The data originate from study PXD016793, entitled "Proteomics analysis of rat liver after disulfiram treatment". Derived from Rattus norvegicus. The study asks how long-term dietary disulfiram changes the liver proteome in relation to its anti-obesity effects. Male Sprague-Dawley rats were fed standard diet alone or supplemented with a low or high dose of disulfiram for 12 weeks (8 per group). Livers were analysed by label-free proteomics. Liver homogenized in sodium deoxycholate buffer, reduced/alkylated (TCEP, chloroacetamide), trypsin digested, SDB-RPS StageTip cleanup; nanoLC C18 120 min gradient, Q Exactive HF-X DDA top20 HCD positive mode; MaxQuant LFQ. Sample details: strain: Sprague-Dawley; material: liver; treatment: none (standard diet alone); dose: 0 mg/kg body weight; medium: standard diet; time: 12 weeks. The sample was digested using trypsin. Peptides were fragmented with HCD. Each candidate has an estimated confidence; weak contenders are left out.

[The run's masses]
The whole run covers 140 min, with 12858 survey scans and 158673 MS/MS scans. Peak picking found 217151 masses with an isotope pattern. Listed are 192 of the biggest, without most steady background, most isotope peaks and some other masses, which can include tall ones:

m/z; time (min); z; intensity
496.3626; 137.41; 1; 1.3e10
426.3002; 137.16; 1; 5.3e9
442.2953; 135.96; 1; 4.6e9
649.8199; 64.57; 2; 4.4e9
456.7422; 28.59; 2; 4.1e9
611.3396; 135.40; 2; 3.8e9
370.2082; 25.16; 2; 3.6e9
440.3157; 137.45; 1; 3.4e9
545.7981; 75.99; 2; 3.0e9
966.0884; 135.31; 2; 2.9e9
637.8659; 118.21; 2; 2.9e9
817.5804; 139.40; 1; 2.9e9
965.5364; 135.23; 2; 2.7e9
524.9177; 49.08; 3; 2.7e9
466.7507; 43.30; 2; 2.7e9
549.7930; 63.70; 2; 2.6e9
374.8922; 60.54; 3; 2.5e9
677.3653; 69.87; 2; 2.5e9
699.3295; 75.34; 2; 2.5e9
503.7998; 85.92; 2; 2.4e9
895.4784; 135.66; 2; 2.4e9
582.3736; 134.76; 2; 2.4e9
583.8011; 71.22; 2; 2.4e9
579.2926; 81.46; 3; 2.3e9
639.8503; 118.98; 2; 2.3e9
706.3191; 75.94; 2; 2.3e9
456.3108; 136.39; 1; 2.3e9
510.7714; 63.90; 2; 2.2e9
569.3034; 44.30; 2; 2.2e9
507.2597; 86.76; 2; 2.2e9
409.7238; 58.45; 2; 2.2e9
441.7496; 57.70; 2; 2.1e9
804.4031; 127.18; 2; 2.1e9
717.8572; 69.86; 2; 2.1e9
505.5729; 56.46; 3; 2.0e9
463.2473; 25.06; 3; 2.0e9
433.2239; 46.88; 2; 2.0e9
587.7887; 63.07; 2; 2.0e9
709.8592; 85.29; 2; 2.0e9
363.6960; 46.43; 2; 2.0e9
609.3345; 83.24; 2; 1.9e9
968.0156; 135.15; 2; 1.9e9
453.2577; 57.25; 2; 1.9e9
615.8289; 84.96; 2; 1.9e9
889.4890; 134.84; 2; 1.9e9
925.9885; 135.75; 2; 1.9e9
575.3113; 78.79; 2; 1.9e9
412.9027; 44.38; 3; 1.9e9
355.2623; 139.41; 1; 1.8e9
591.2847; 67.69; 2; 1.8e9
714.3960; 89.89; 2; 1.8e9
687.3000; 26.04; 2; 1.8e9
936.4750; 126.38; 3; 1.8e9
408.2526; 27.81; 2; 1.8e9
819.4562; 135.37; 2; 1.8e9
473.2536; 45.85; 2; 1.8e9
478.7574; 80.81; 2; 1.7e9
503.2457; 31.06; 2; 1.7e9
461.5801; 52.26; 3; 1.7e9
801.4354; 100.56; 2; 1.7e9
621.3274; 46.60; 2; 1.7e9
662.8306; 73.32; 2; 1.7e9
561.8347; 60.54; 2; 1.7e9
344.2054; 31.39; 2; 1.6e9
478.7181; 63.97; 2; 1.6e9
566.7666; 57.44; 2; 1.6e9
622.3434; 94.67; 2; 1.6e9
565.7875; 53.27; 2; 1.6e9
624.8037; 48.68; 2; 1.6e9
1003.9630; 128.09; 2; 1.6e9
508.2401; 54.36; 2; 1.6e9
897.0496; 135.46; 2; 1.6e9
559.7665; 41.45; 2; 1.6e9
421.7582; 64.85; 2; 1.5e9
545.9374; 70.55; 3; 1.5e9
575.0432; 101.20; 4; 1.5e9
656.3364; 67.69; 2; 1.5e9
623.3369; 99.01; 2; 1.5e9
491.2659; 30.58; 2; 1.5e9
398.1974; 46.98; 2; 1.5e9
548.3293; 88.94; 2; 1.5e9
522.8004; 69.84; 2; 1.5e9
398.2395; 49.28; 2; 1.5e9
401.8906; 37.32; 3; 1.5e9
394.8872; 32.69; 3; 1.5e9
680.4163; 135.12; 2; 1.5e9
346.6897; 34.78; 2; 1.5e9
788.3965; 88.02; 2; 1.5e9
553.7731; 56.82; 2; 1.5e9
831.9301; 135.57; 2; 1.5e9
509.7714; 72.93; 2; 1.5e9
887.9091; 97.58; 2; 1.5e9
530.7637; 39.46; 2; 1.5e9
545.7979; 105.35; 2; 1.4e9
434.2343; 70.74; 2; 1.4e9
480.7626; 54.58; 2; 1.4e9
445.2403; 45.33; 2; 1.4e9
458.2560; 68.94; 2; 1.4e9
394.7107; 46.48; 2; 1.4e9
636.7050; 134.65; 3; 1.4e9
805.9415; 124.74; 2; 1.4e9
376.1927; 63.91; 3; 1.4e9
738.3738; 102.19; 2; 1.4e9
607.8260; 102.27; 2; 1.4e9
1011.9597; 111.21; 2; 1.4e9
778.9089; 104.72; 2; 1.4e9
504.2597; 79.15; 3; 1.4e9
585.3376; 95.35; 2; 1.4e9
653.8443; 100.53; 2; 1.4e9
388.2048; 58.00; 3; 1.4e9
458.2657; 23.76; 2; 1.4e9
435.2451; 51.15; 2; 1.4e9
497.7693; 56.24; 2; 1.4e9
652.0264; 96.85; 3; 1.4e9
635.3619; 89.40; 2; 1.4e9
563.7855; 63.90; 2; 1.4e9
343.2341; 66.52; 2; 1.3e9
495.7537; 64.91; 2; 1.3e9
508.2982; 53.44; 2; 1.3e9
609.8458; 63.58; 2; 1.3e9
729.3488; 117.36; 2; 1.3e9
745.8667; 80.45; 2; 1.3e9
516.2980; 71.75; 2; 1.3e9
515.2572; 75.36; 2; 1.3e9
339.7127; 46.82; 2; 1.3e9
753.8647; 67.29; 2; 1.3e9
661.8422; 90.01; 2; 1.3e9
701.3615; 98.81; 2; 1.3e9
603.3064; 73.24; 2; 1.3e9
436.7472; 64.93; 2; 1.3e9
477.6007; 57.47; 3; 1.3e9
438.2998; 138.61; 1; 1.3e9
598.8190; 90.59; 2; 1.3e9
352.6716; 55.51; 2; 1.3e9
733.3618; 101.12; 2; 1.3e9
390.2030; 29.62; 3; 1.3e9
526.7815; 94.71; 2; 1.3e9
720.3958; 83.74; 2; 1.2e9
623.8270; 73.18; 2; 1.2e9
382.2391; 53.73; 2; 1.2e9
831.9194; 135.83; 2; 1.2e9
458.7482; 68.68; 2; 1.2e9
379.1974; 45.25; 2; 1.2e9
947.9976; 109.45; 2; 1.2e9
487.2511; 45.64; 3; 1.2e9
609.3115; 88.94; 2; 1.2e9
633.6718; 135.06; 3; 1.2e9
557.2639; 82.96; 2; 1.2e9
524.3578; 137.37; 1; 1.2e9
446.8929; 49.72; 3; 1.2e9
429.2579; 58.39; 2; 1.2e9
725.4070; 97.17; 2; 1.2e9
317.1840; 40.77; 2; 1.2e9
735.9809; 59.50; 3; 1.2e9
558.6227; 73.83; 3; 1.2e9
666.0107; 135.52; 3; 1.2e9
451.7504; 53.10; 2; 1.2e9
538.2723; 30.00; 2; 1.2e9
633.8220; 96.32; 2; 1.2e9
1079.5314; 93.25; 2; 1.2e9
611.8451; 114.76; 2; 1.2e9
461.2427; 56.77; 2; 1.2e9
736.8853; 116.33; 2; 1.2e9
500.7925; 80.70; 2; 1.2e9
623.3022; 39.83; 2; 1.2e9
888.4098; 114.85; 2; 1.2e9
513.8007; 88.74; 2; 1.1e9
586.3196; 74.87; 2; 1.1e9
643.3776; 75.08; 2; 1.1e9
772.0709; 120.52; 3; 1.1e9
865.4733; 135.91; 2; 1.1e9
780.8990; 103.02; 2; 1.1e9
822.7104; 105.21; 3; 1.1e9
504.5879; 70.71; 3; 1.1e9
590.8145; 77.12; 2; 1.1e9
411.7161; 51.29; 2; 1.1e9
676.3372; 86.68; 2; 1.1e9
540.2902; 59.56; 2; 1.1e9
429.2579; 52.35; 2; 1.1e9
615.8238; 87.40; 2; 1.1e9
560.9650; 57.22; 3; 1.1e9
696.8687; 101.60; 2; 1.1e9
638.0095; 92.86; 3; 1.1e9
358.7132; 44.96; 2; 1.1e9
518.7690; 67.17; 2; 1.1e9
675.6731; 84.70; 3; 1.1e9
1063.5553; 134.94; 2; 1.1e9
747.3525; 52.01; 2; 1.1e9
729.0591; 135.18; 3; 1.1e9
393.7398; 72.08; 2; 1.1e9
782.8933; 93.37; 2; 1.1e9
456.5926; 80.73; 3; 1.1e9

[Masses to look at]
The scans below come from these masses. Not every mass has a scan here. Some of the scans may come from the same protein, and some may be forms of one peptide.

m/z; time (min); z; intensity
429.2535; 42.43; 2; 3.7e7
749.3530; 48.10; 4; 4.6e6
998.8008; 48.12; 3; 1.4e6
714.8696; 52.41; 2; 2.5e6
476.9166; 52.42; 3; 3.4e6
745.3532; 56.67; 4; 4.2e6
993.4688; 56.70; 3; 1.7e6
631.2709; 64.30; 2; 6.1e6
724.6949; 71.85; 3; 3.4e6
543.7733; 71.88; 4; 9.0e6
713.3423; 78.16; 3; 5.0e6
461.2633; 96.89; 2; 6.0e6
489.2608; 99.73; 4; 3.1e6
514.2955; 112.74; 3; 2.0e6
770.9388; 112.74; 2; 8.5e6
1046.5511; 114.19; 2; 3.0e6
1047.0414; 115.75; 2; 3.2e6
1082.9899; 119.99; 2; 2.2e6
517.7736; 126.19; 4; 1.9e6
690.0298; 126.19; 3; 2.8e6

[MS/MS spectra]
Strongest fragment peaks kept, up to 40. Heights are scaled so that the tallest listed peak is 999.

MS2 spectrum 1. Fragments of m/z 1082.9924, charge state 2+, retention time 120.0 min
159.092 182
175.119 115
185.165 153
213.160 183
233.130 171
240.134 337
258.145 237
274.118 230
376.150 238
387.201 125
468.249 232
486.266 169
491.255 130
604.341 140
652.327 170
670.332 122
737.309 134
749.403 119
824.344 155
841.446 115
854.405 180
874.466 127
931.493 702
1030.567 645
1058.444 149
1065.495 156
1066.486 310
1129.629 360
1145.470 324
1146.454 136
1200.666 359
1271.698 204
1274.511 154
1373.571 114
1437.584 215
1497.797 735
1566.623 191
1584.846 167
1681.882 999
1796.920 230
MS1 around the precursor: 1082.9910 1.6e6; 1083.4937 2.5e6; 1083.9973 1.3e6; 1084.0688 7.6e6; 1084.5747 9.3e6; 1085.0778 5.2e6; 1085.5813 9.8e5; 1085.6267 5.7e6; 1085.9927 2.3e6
Sequences that fit:
- IVSWLEYESSFSGEEM[Oxidation]QK, probability 99%
Explained peaks: imm W at 159.092 | a2 at 185.165 | b2 at 213.160 | y2-NH3 at 258.145 | int SWL at 387.201 | b4 at 486.266 | y6 at 737.309 | y7 at 824.344 | y9 at 1058.444 | y10 at 1145.470 | y11 at 1274.511 | y12 at 1437.584 | y13 at 1566.623

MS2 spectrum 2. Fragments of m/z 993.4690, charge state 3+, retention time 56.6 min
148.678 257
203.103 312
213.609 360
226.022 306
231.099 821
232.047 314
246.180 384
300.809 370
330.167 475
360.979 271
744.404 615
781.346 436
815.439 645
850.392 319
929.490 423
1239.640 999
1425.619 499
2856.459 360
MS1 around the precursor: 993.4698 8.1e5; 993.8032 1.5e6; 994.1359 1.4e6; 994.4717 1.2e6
Sequences that fit:
- TEVAAGDHPTDAEMKGEPNNVAGNQAQVK, probability 90%
Explained peaks: a2 at 203.103 | b2 at 231.099 | y2 at 246.180 | b3 at 330.167 | y7 at 744.404 | b8 at 781.346 | y8 at 815.439 | y12 at 1239.640 | b14 at 1425.619

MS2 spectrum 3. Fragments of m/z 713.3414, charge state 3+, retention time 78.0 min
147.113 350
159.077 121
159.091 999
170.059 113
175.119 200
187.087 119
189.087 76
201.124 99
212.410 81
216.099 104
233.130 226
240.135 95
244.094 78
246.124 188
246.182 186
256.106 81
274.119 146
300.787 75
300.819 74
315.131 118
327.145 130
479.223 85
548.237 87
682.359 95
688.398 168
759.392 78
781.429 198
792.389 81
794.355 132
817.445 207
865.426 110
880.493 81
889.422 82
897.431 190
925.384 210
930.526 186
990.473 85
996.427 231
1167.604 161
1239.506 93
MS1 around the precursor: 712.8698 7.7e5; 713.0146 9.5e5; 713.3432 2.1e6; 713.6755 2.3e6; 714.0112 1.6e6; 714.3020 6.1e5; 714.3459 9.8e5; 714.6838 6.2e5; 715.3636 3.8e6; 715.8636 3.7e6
Sequences that fit:
- ASWEM[Oxidation]NSEEKLEQSNIVK, probability 90%
Explained peaks: y1 at 147.113 | b2 at 159.077 | imm W at 159.091 | int QS at 216.099 | int SW-CO at 246.124 | y2 at 246.182 | int SW-H2O at 256.106 | int SW at 274.119 | b3-H2O at 327.145 | y6 at 688.398 | y13²⁺ at 759.392 | y7 at 817.445 | y15²⁺ at 897.431 | y8 at 930.526 | y16²⁺ at 990.473
Likely co-fragmented peptide: STNEAMEWMNSK (2+), giving b2 at 189.087 | y6 at 794.355 | y7 at 925.384 | y8 at 996.427 | y10 at 1239.506

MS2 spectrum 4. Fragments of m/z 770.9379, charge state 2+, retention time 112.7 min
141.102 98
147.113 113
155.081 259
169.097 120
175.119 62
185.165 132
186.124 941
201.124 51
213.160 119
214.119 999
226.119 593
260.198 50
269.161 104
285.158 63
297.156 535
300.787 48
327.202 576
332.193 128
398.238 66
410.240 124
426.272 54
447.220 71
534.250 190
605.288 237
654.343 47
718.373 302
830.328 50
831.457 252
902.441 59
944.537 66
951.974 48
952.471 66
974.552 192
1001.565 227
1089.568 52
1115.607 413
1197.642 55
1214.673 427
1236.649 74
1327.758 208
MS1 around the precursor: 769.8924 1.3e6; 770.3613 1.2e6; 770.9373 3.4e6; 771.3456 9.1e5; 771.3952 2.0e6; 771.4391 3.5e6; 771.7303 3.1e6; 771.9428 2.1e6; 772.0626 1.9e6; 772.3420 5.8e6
Sequences that fit:
- NVIVNGLILASDGQK, probability 99%
Explained peaks: y1 at 147.113 | int VI-CO at 185.165 | a2 at 186.124 | int VI at 213.160 | b2 at 214.119 | int NGL at 285.158 | b3 at 327.202 | y3 at 332.193 | int NGLI at 398.238 | b4 at 426.272 | y4 at 447.220 | y5 at 534.250 | y6 at 605.288 | y7 at 718.373 | y8 at 831.457 | y9 at 944.537 | y10 at 1001.565 | y11 at 1115.607 | y12-NH3 at 1197.642 | y12 at 1214.673 | y13 at 1327.758

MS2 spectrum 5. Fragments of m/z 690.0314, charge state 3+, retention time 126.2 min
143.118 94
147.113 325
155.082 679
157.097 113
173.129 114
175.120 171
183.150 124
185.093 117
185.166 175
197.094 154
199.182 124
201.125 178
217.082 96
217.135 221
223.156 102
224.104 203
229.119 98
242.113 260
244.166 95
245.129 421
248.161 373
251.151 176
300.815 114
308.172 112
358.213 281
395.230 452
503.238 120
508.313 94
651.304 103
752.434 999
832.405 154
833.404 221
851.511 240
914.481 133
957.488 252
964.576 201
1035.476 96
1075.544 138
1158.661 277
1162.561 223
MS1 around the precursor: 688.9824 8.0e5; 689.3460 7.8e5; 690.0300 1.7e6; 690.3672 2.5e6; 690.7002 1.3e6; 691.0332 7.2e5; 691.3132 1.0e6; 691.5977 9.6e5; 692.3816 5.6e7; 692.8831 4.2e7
Sequences that fit:
- GPSSEAMHLGHLVPFIFTK, probability 99%
Explained peaks: y1 at 147.113 | b2 at 155.082 | int PS-CO at 157.097 | int PS at 185.093 | int SE at 217.082 | int PF-CO at 217.135 | int HL-CO at 223.156 | b3-H2O at 224.104 | b3 at 242.113 | int PF at 245.129 | y2 at 248.161 | int HL at 251.151 | int HLG at 308.172 | int PFI at 358.213 | y3 at 395.230 | y4 at 508.313 | y6 at 752.434 | y7 at 851.511 | y17²⁺ at 957.488 | y8 at 964.576 | y10 at 1158.661

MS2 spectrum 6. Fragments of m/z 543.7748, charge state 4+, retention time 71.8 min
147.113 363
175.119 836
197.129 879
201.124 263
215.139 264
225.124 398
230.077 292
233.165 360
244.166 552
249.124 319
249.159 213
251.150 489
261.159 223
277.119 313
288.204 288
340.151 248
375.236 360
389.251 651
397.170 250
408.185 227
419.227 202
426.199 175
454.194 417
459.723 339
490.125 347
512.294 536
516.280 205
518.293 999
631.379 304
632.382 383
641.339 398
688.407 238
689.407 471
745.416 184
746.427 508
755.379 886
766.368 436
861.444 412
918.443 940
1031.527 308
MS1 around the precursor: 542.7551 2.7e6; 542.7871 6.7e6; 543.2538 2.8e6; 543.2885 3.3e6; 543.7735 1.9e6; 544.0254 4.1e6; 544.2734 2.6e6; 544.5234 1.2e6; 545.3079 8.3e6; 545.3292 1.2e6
Sequences that fit:
- LHKEEEVEFLYNEHTVR, probability 99%
Explained peaks: y1 at 175.119 | b2 at 251.150 | y3 at 375.236 | y7²⁺ at 459.723 | y4 at 512.294 | y5 at 641.339 | y6 at 755.379 | b6 at 766.368 | y7 at 918.443 | y8 at 1031.527

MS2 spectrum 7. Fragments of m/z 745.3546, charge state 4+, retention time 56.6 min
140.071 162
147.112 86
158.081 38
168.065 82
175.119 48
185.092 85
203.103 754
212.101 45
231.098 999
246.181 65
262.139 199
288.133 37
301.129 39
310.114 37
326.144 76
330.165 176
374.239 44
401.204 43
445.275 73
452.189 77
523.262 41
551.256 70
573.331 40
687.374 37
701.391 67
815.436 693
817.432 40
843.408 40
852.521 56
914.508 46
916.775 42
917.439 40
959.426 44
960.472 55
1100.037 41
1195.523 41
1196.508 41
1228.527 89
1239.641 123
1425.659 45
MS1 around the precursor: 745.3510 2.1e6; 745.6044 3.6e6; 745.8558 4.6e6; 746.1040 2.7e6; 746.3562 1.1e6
The same neutral mass as scan 2, in a different charge state and at about the same time. Recurring here: scan 2's b2, b3, y2, y8 and y12.
Sequences that fit:
- TEVAAGDHPTDAEMKGEPNNVAGNQAQVK, probability 90%
Explained peaks: y1 at 147.112 | a2 at 203.103 | int PN at 212.101 | b2 at 231.098 | y2 at 246.181 | int GDH at 310.114 | int PNN at 326.144 | b3 at 330.165 | y3 at 374.239 | b4 at 401.204 | y4 at 445.275 | y5 at 573.331 | y6 at 687.374 | y8 at 815.436 | y9 at 914.508 | y27³⁺ at 916.775 | y12 at 1239.641

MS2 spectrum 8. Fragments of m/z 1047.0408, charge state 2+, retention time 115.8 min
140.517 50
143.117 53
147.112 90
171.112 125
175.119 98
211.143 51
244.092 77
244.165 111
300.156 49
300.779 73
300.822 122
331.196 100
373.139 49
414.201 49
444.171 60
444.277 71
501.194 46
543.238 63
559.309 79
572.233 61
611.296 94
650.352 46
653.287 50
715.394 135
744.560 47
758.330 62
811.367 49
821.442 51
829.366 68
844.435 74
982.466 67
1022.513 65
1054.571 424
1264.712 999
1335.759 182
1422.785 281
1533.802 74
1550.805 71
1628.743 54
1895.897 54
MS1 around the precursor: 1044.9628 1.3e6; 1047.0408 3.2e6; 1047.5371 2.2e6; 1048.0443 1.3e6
Sequences that fit:
- VAEN[Deamidated]GAQSAPLPLEGVDISPK, probability 80%
Explained peaks: a2 at 143.117 | y1 at 147.112 | b2 at 171.112 | int PL at 211.143 | int N[Deamidated]GA at 244.092 | y2 at 244.165 | b3 at 300.156 | y3 at 331.196 | y4 at 444.277 | b6 at 543.238 | y5 at 559.309 | b7-H2O at 653.287 | y7 at 715.394 | b8 at 758.330 | b9-H2O at 811.367 | b9 at 829.366 | y8 at 844.435 | y10 at 1054.571 | y12 at 1264.712 | y13 at 1335.759 | y14 at 1422.785 | y15-NH3 at 1533.802

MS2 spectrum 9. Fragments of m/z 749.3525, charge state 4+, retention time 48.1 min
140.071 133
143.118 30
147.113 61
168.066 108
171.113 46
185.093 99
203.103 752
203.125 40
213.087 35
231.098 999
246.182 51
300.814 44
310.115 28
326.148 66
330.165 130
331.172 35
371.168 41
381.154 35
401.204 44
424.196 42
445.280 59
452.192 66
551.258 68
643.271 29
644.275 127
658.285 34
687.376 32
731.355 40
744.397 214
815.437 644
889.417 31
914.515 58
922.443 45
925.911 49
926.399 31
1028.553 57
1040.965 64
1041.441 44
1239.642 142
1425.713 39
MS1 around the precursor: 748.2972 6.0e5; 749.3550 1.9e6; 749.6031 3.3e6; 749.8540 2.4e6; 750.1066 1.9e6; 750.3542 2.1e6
Compared with scan 7, the neutral mass is about 15.99 Da heavier. The peaks in common include scan 7's b4, y1, y2, y4, y6, y8, y9 and y12.
Sequences that fit:
- TEVAAGDHPTDAEM[Oxidation]KGEPNNVAGNQAQVK, probability 90%
Explained peaks: int VA-CO at 143.118 | y1 at 147.113 | int VA at 171.113 | a2 at 203.103 | b2-H2O at 213.087 | b2 at 231.098 | y2 at 246.182 | int GDH at 310.115 | int PNN at 326.148 | b3 at 330.165 | int AGNQ at 371.168 | int AGDH at 381.154 | b4 at 401.204 | y4 at 445.280 | y6 at 687.376 | y7 at 744.397 | y8 at 815.437 | y9 at 914.515 | y10 at 1028.553 | b20²⁺ at 1040.965 | y12 at 1239.642 | y14 at 1425.713

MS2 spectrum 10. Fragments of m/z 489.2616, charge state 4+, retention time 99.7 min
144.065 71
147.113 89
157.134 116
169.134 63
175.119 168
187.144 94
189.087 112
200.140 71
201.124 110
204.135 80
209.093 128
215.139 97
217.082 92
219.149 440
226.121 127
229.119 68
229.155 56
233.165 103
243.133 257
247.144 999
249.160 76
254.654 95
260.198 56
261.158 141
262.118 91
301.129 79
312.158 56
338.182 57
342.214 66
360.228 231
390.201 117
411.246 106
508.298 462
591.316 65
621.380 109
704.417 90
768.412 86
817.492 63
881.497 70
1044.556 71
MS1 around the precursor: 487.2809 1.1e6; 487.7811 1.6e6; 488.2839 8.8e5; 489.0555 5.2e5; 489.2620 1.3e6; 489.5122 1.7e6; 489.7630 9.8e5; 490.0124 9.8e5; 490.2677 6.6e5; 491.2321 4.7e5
Sequences that fit:
- DKDTLSIHYLM[Oxidation]LPHVR, probability 99%
Explained peaks: y1 at 175.119 | b2-H2O at 226.121 | y4²⁺ at 254.654 | int SIH at 338.182 | y3 at 411.246 | y4 at 508.298 | y9²⁺ at 591.316 | y5 at 621.380 | y6-CH4SO at 704.417 | y6 at 768.412 | y7 at 881.497 | y8 at 1044.556

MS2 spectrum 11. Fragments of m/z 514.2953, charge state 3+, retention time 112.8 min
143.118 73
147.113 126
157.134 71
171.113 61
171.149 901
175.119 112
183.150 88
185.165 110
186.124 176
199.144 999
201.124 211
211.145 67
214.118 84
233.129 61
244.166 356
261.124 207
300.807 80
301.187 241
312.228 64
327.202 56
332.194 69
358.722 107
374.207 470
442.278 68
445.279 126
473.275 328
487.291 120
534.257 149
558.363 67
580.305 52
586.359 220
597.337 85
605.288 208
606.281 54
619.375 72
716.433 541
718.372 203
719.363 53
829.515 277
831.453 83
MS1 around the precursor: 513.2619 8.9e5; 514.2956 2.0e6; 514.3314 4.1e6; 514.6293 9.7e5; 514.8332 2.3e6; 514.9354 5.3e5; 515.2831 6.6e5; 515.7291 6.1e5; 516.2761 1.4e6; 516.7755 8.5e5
Same neutral mass as scan 4, at another charge and at about the same time. Recurring here: scan 4's b2, b3, y1, y3, y5, y6, y7 and y8.
Sequences that fit:
- NVIVNGLILASDGQK, probability 99%
Explained peaks: y1 at 147.113 | a2 at 186.124 | b2 at 214.118 | b3 at 327.202 | y3 at 332.194 | y5 at 534.257 | b6-NH3 at 580.305 | b6 at 597.337 | y6 at 605.288 | y7 at 718.372 | y8 at 831.453

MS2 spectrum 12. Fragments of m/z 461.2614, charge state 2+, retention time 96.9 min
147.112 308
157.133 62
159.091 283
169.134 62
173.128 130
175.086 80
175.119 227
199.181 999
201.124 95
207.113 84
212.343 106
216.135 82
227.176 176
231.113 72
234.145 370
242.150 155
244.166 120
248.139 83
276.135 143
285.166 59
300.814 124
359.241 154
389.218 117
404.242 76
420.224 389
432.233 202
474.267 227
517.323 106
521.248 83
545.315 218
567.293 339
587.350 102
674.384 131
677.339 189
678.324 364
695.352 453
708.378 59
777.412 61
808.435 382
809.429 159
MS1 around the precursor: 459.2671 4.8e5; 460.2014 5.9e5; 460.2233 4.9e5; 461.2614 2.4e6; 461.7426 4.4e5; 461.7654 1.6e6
Sequences that fit:
- ILQFWSK, probability 99%
Explained peaks: y1 at 147.112 | imm W at 159.091 | a2 at 199.181 | y2-H2O at 216.135 | b2 at 227.176 | y2 at 234.145 | int LQ at 242.150 | int QF-CO at 248.139 | int QF at 276.135 | int LQF at 389.218 | y3 at 420.224 | y4 at 567.293 | y5-H2O at 677.339 | y5-NH3 at 678.324 | y5 at 695.352 | y6 at 808.435

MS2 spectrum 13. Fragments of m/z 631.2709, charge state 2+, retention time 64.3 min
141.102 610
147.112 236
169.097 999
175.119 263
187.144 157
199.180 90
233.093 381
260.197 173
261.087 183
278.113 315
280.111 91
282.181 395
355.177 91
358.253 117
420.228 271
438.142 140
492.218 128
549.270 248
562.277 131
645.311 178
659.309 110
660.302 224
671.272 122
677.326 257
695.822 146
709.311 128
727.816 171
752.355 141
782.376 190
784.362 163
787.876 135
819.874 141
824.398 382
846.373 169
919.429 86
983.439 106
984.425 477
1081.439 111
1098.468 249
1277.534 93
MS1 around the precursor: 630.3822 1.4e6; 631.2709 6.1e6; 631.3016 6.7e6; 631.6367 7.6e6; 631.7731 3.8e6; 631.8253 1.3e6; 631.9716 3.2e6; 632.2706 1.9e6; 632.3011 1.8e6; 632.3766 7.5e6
Sequences that fit:
- YNC[Carbamidomethyl]FQEC[Carbamidomethyl]LK, probability 99%
Explained peaks: y1 at 147.112 | y2 at 260.197 | b2-NH3 at 261.087 | b2 at 278.113 | y3 at 420.228 | b3 at 438.142 | y4 at 549.270 | y5-H2O at 659.309 | y5-NH3 at 660.302 | y5 at 677.326 | y6 at 824.398 | y7 at 984.425 | y8-NH3 at 1081.439 | y8 at 1098.468

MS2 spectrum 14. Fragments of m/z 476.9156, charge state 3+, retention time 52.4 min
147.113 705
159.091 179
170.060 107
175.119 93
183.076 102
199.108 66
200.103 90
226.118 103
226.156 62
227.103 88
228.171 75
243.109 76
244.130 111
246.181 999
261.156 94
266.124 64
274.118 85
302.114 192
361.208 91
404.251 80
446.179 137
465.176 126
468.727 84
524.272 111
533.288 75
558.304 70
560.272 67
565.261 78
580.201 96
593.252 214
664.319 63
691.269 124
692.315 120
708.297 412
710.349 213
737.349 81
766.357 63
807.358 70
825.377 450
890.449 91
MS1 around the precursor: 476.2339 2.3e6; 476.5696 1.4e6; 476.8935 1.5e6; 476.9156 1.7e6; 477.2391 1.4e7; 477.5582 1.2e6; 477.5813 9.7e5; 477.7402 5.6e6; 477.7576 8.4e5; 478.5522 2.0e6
Sequences that fit:
- AGNAPKDEIESAVK, probability 99%
Explained peaks: y1 at 147.113 | y2-H2O at 228.171 | b3 at 243.109 | y2 at 246.181 | y4 at 404.251 | y5 at 533.288 | y10²⁺ at 558.304 | y8 at 890.449
Likely co-fragmented peptide: KDWYDVK (2+), giving b2 at 244.130 | y3 at 361.208 | y4 at 524.272 | b5 at 708.297 | y5 at 710.349 | y6 at 825.377

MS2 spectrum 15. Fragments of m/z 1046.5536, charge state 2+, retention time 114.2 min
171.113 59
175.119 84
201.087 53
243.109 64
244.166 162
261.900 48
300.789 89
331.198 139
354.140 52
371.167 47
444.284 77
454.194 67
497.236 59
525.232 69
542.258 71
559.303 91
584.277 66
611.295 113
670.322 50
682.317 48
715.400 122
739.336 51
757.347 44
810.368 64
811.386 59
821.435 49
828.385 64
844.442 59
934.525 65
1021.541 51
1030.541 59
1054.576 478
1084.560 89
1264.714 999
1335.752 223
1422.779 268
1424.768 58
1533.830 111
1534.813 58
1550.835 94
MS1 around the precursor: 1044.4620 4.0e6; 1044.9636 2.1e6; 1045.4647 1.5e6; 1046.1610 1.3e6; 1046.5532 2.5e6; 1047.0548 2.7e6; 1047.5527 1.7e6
Sequences that fit:
- VAENGAQSAPLPLEGVDISPK, probability 99%
Explained peaks: b2 at 171.113 | int AE at 201.087 | int NGA at 243.109 | y2 at 244.166 | y3 at 331.198 | int NGAQ at 371.167 | y4 at 444.284 | b5-NH3 at 454.194 | b6-NH3 at 525.232 | b6 at 542.258 | y5 at 559.303 | b7 at 670.322 | y7 at 715.400 | b8-H2O at 739.336 | b8 at 757.347 | b9-H2O at 810.368 | b9 at 828.385 | y8 at 844.442 | y10 at 1054.576 | y12 at 1264.714 | y13 at 1335.752 | y14 at 1422.779 | y15-NH3 at 1533.830 | y15 at 1550.835

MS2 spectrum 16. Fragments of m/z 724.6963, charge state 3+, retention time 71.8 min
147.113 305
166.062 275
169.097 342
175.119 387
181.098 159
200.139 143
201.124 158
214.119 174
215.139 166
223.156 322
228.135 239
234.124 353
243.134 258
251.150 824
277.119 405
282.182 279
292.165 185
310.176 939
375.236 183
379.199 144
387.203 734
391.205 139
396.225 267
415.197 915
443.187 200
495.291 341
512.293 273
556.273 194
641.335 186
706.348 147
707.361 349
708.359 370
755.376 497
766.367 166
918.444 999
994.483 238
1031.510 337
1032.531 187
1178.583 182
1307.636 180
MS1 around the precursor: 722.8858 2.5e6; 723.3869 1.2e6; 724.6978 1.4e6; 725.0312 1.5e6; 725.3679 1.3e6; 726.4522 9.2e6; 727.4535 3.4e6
The same neutral mass as scan 6, at another charge and at about the same time. Recurring here: that scan's b2, b6, y1, y3, y4, y5, y6 and y7.
Sequences that fit:
- LHKEEEVEFLYNEHTVR, probability 99%
Explained peaks: y1 at 175.119 | a2 at 223.156 | b2 at 251.150 | y3 at 375.236 | y4 at 512.293 | y5 at 641.335 | y6 at 755.376 | b6 at 766.367 | y7 at 918.444 | b8 at 994.483 | y9 at 1178.583 | y10 at 1307.636

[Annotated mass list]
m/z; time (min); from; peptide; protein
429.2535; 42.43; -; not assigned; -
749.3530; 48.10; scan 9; TEVAAGDHPTDAEM[Oxidation]KGEPNNVAGNQAQVK; Fkbp4
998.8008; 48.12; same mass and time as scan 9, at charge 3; TEVAAGDHPTDAEM[Oxidation]KGEPNNVAGNQAQVK; Fkbp4
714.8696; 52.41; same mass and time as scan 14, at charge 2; AGNAPKDEIESAVK; Wars1
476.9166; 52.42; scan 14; AGNAPKDEIESAVK; Wars1
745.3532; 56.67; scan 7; TEVAAGDHPTDAEMKGEPNNVAGNQAQVK; Fkbp4
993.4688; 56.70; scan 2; TEVAAGDHPTDAEMKGEPNNVAGNQAQVK; Fkbp4
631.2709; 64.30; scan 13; YNC[Carbamidomethyl]FQEC[Carbamidomethyl]LK; Iars1
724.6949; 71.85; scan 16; LHKEEEVEFLYNEHTVR; Iars1
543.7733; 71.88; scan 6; LHKEEEVEFLYNEHTVR; Iars1
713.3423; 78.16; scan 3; ASWEM[Oxidation]NSEEKLEQSNIVK; Fkbp4
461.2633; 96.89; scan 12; ILQFWSK; Iars1
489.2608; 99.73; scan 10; DKDTLSIHYLM[Oxidation]LPHVR; Iars1
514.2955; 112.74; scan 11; NVIVNGLILASDGQK; Iars1
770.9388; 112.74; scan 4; NVIVNGLILASDGQK; Iars1
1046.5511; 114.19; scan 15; VAENGAQSAPLPLEGVDISPK; Fkbp4
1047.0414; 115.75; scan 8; VAEN[Deamidated]GAQSAPLPLEGVDISPK (uncertain); Fkbp4, if the peptide is right
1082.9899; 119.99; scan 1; IVSWLEYESSFSGEEM[Oxidation]QK; Fkbp4
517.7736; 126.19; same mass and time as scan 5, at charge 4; GPSSEAMHLGHLVPFIFTK; Wars1
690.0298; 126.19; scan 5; GPSSEAMHLGHLVPFIFTK; Wars1

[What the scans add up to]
- Scans 1, 2, 3, 7, 9 and 15: 4 peptides of Peptidyl-prolyl cis-trans isomerase FKBP4 (Fkbp4, Q9QVC8). These scans cover residues 8-28, 257-274, 296-313 and 427-455 of its 458 residues. Scan 8 may belong here too.
- Scans 4, 6, 10, 11, 12, 13 and 16: 5 peptides of Isoleucine--tRNA ligase, cytoplasmic (Iars1, F1LS86). These scans cover residues 18-33, 586-600, 670-686 and 795-810 of its 1262 residues.
- Scans 5 and 14: 2 peptides of Tryptophan--tRNA ligase, cytoplasmic (Wars1, Q6P7B0). These scans cover residues 32-45 and 167-185 of its 481 residues.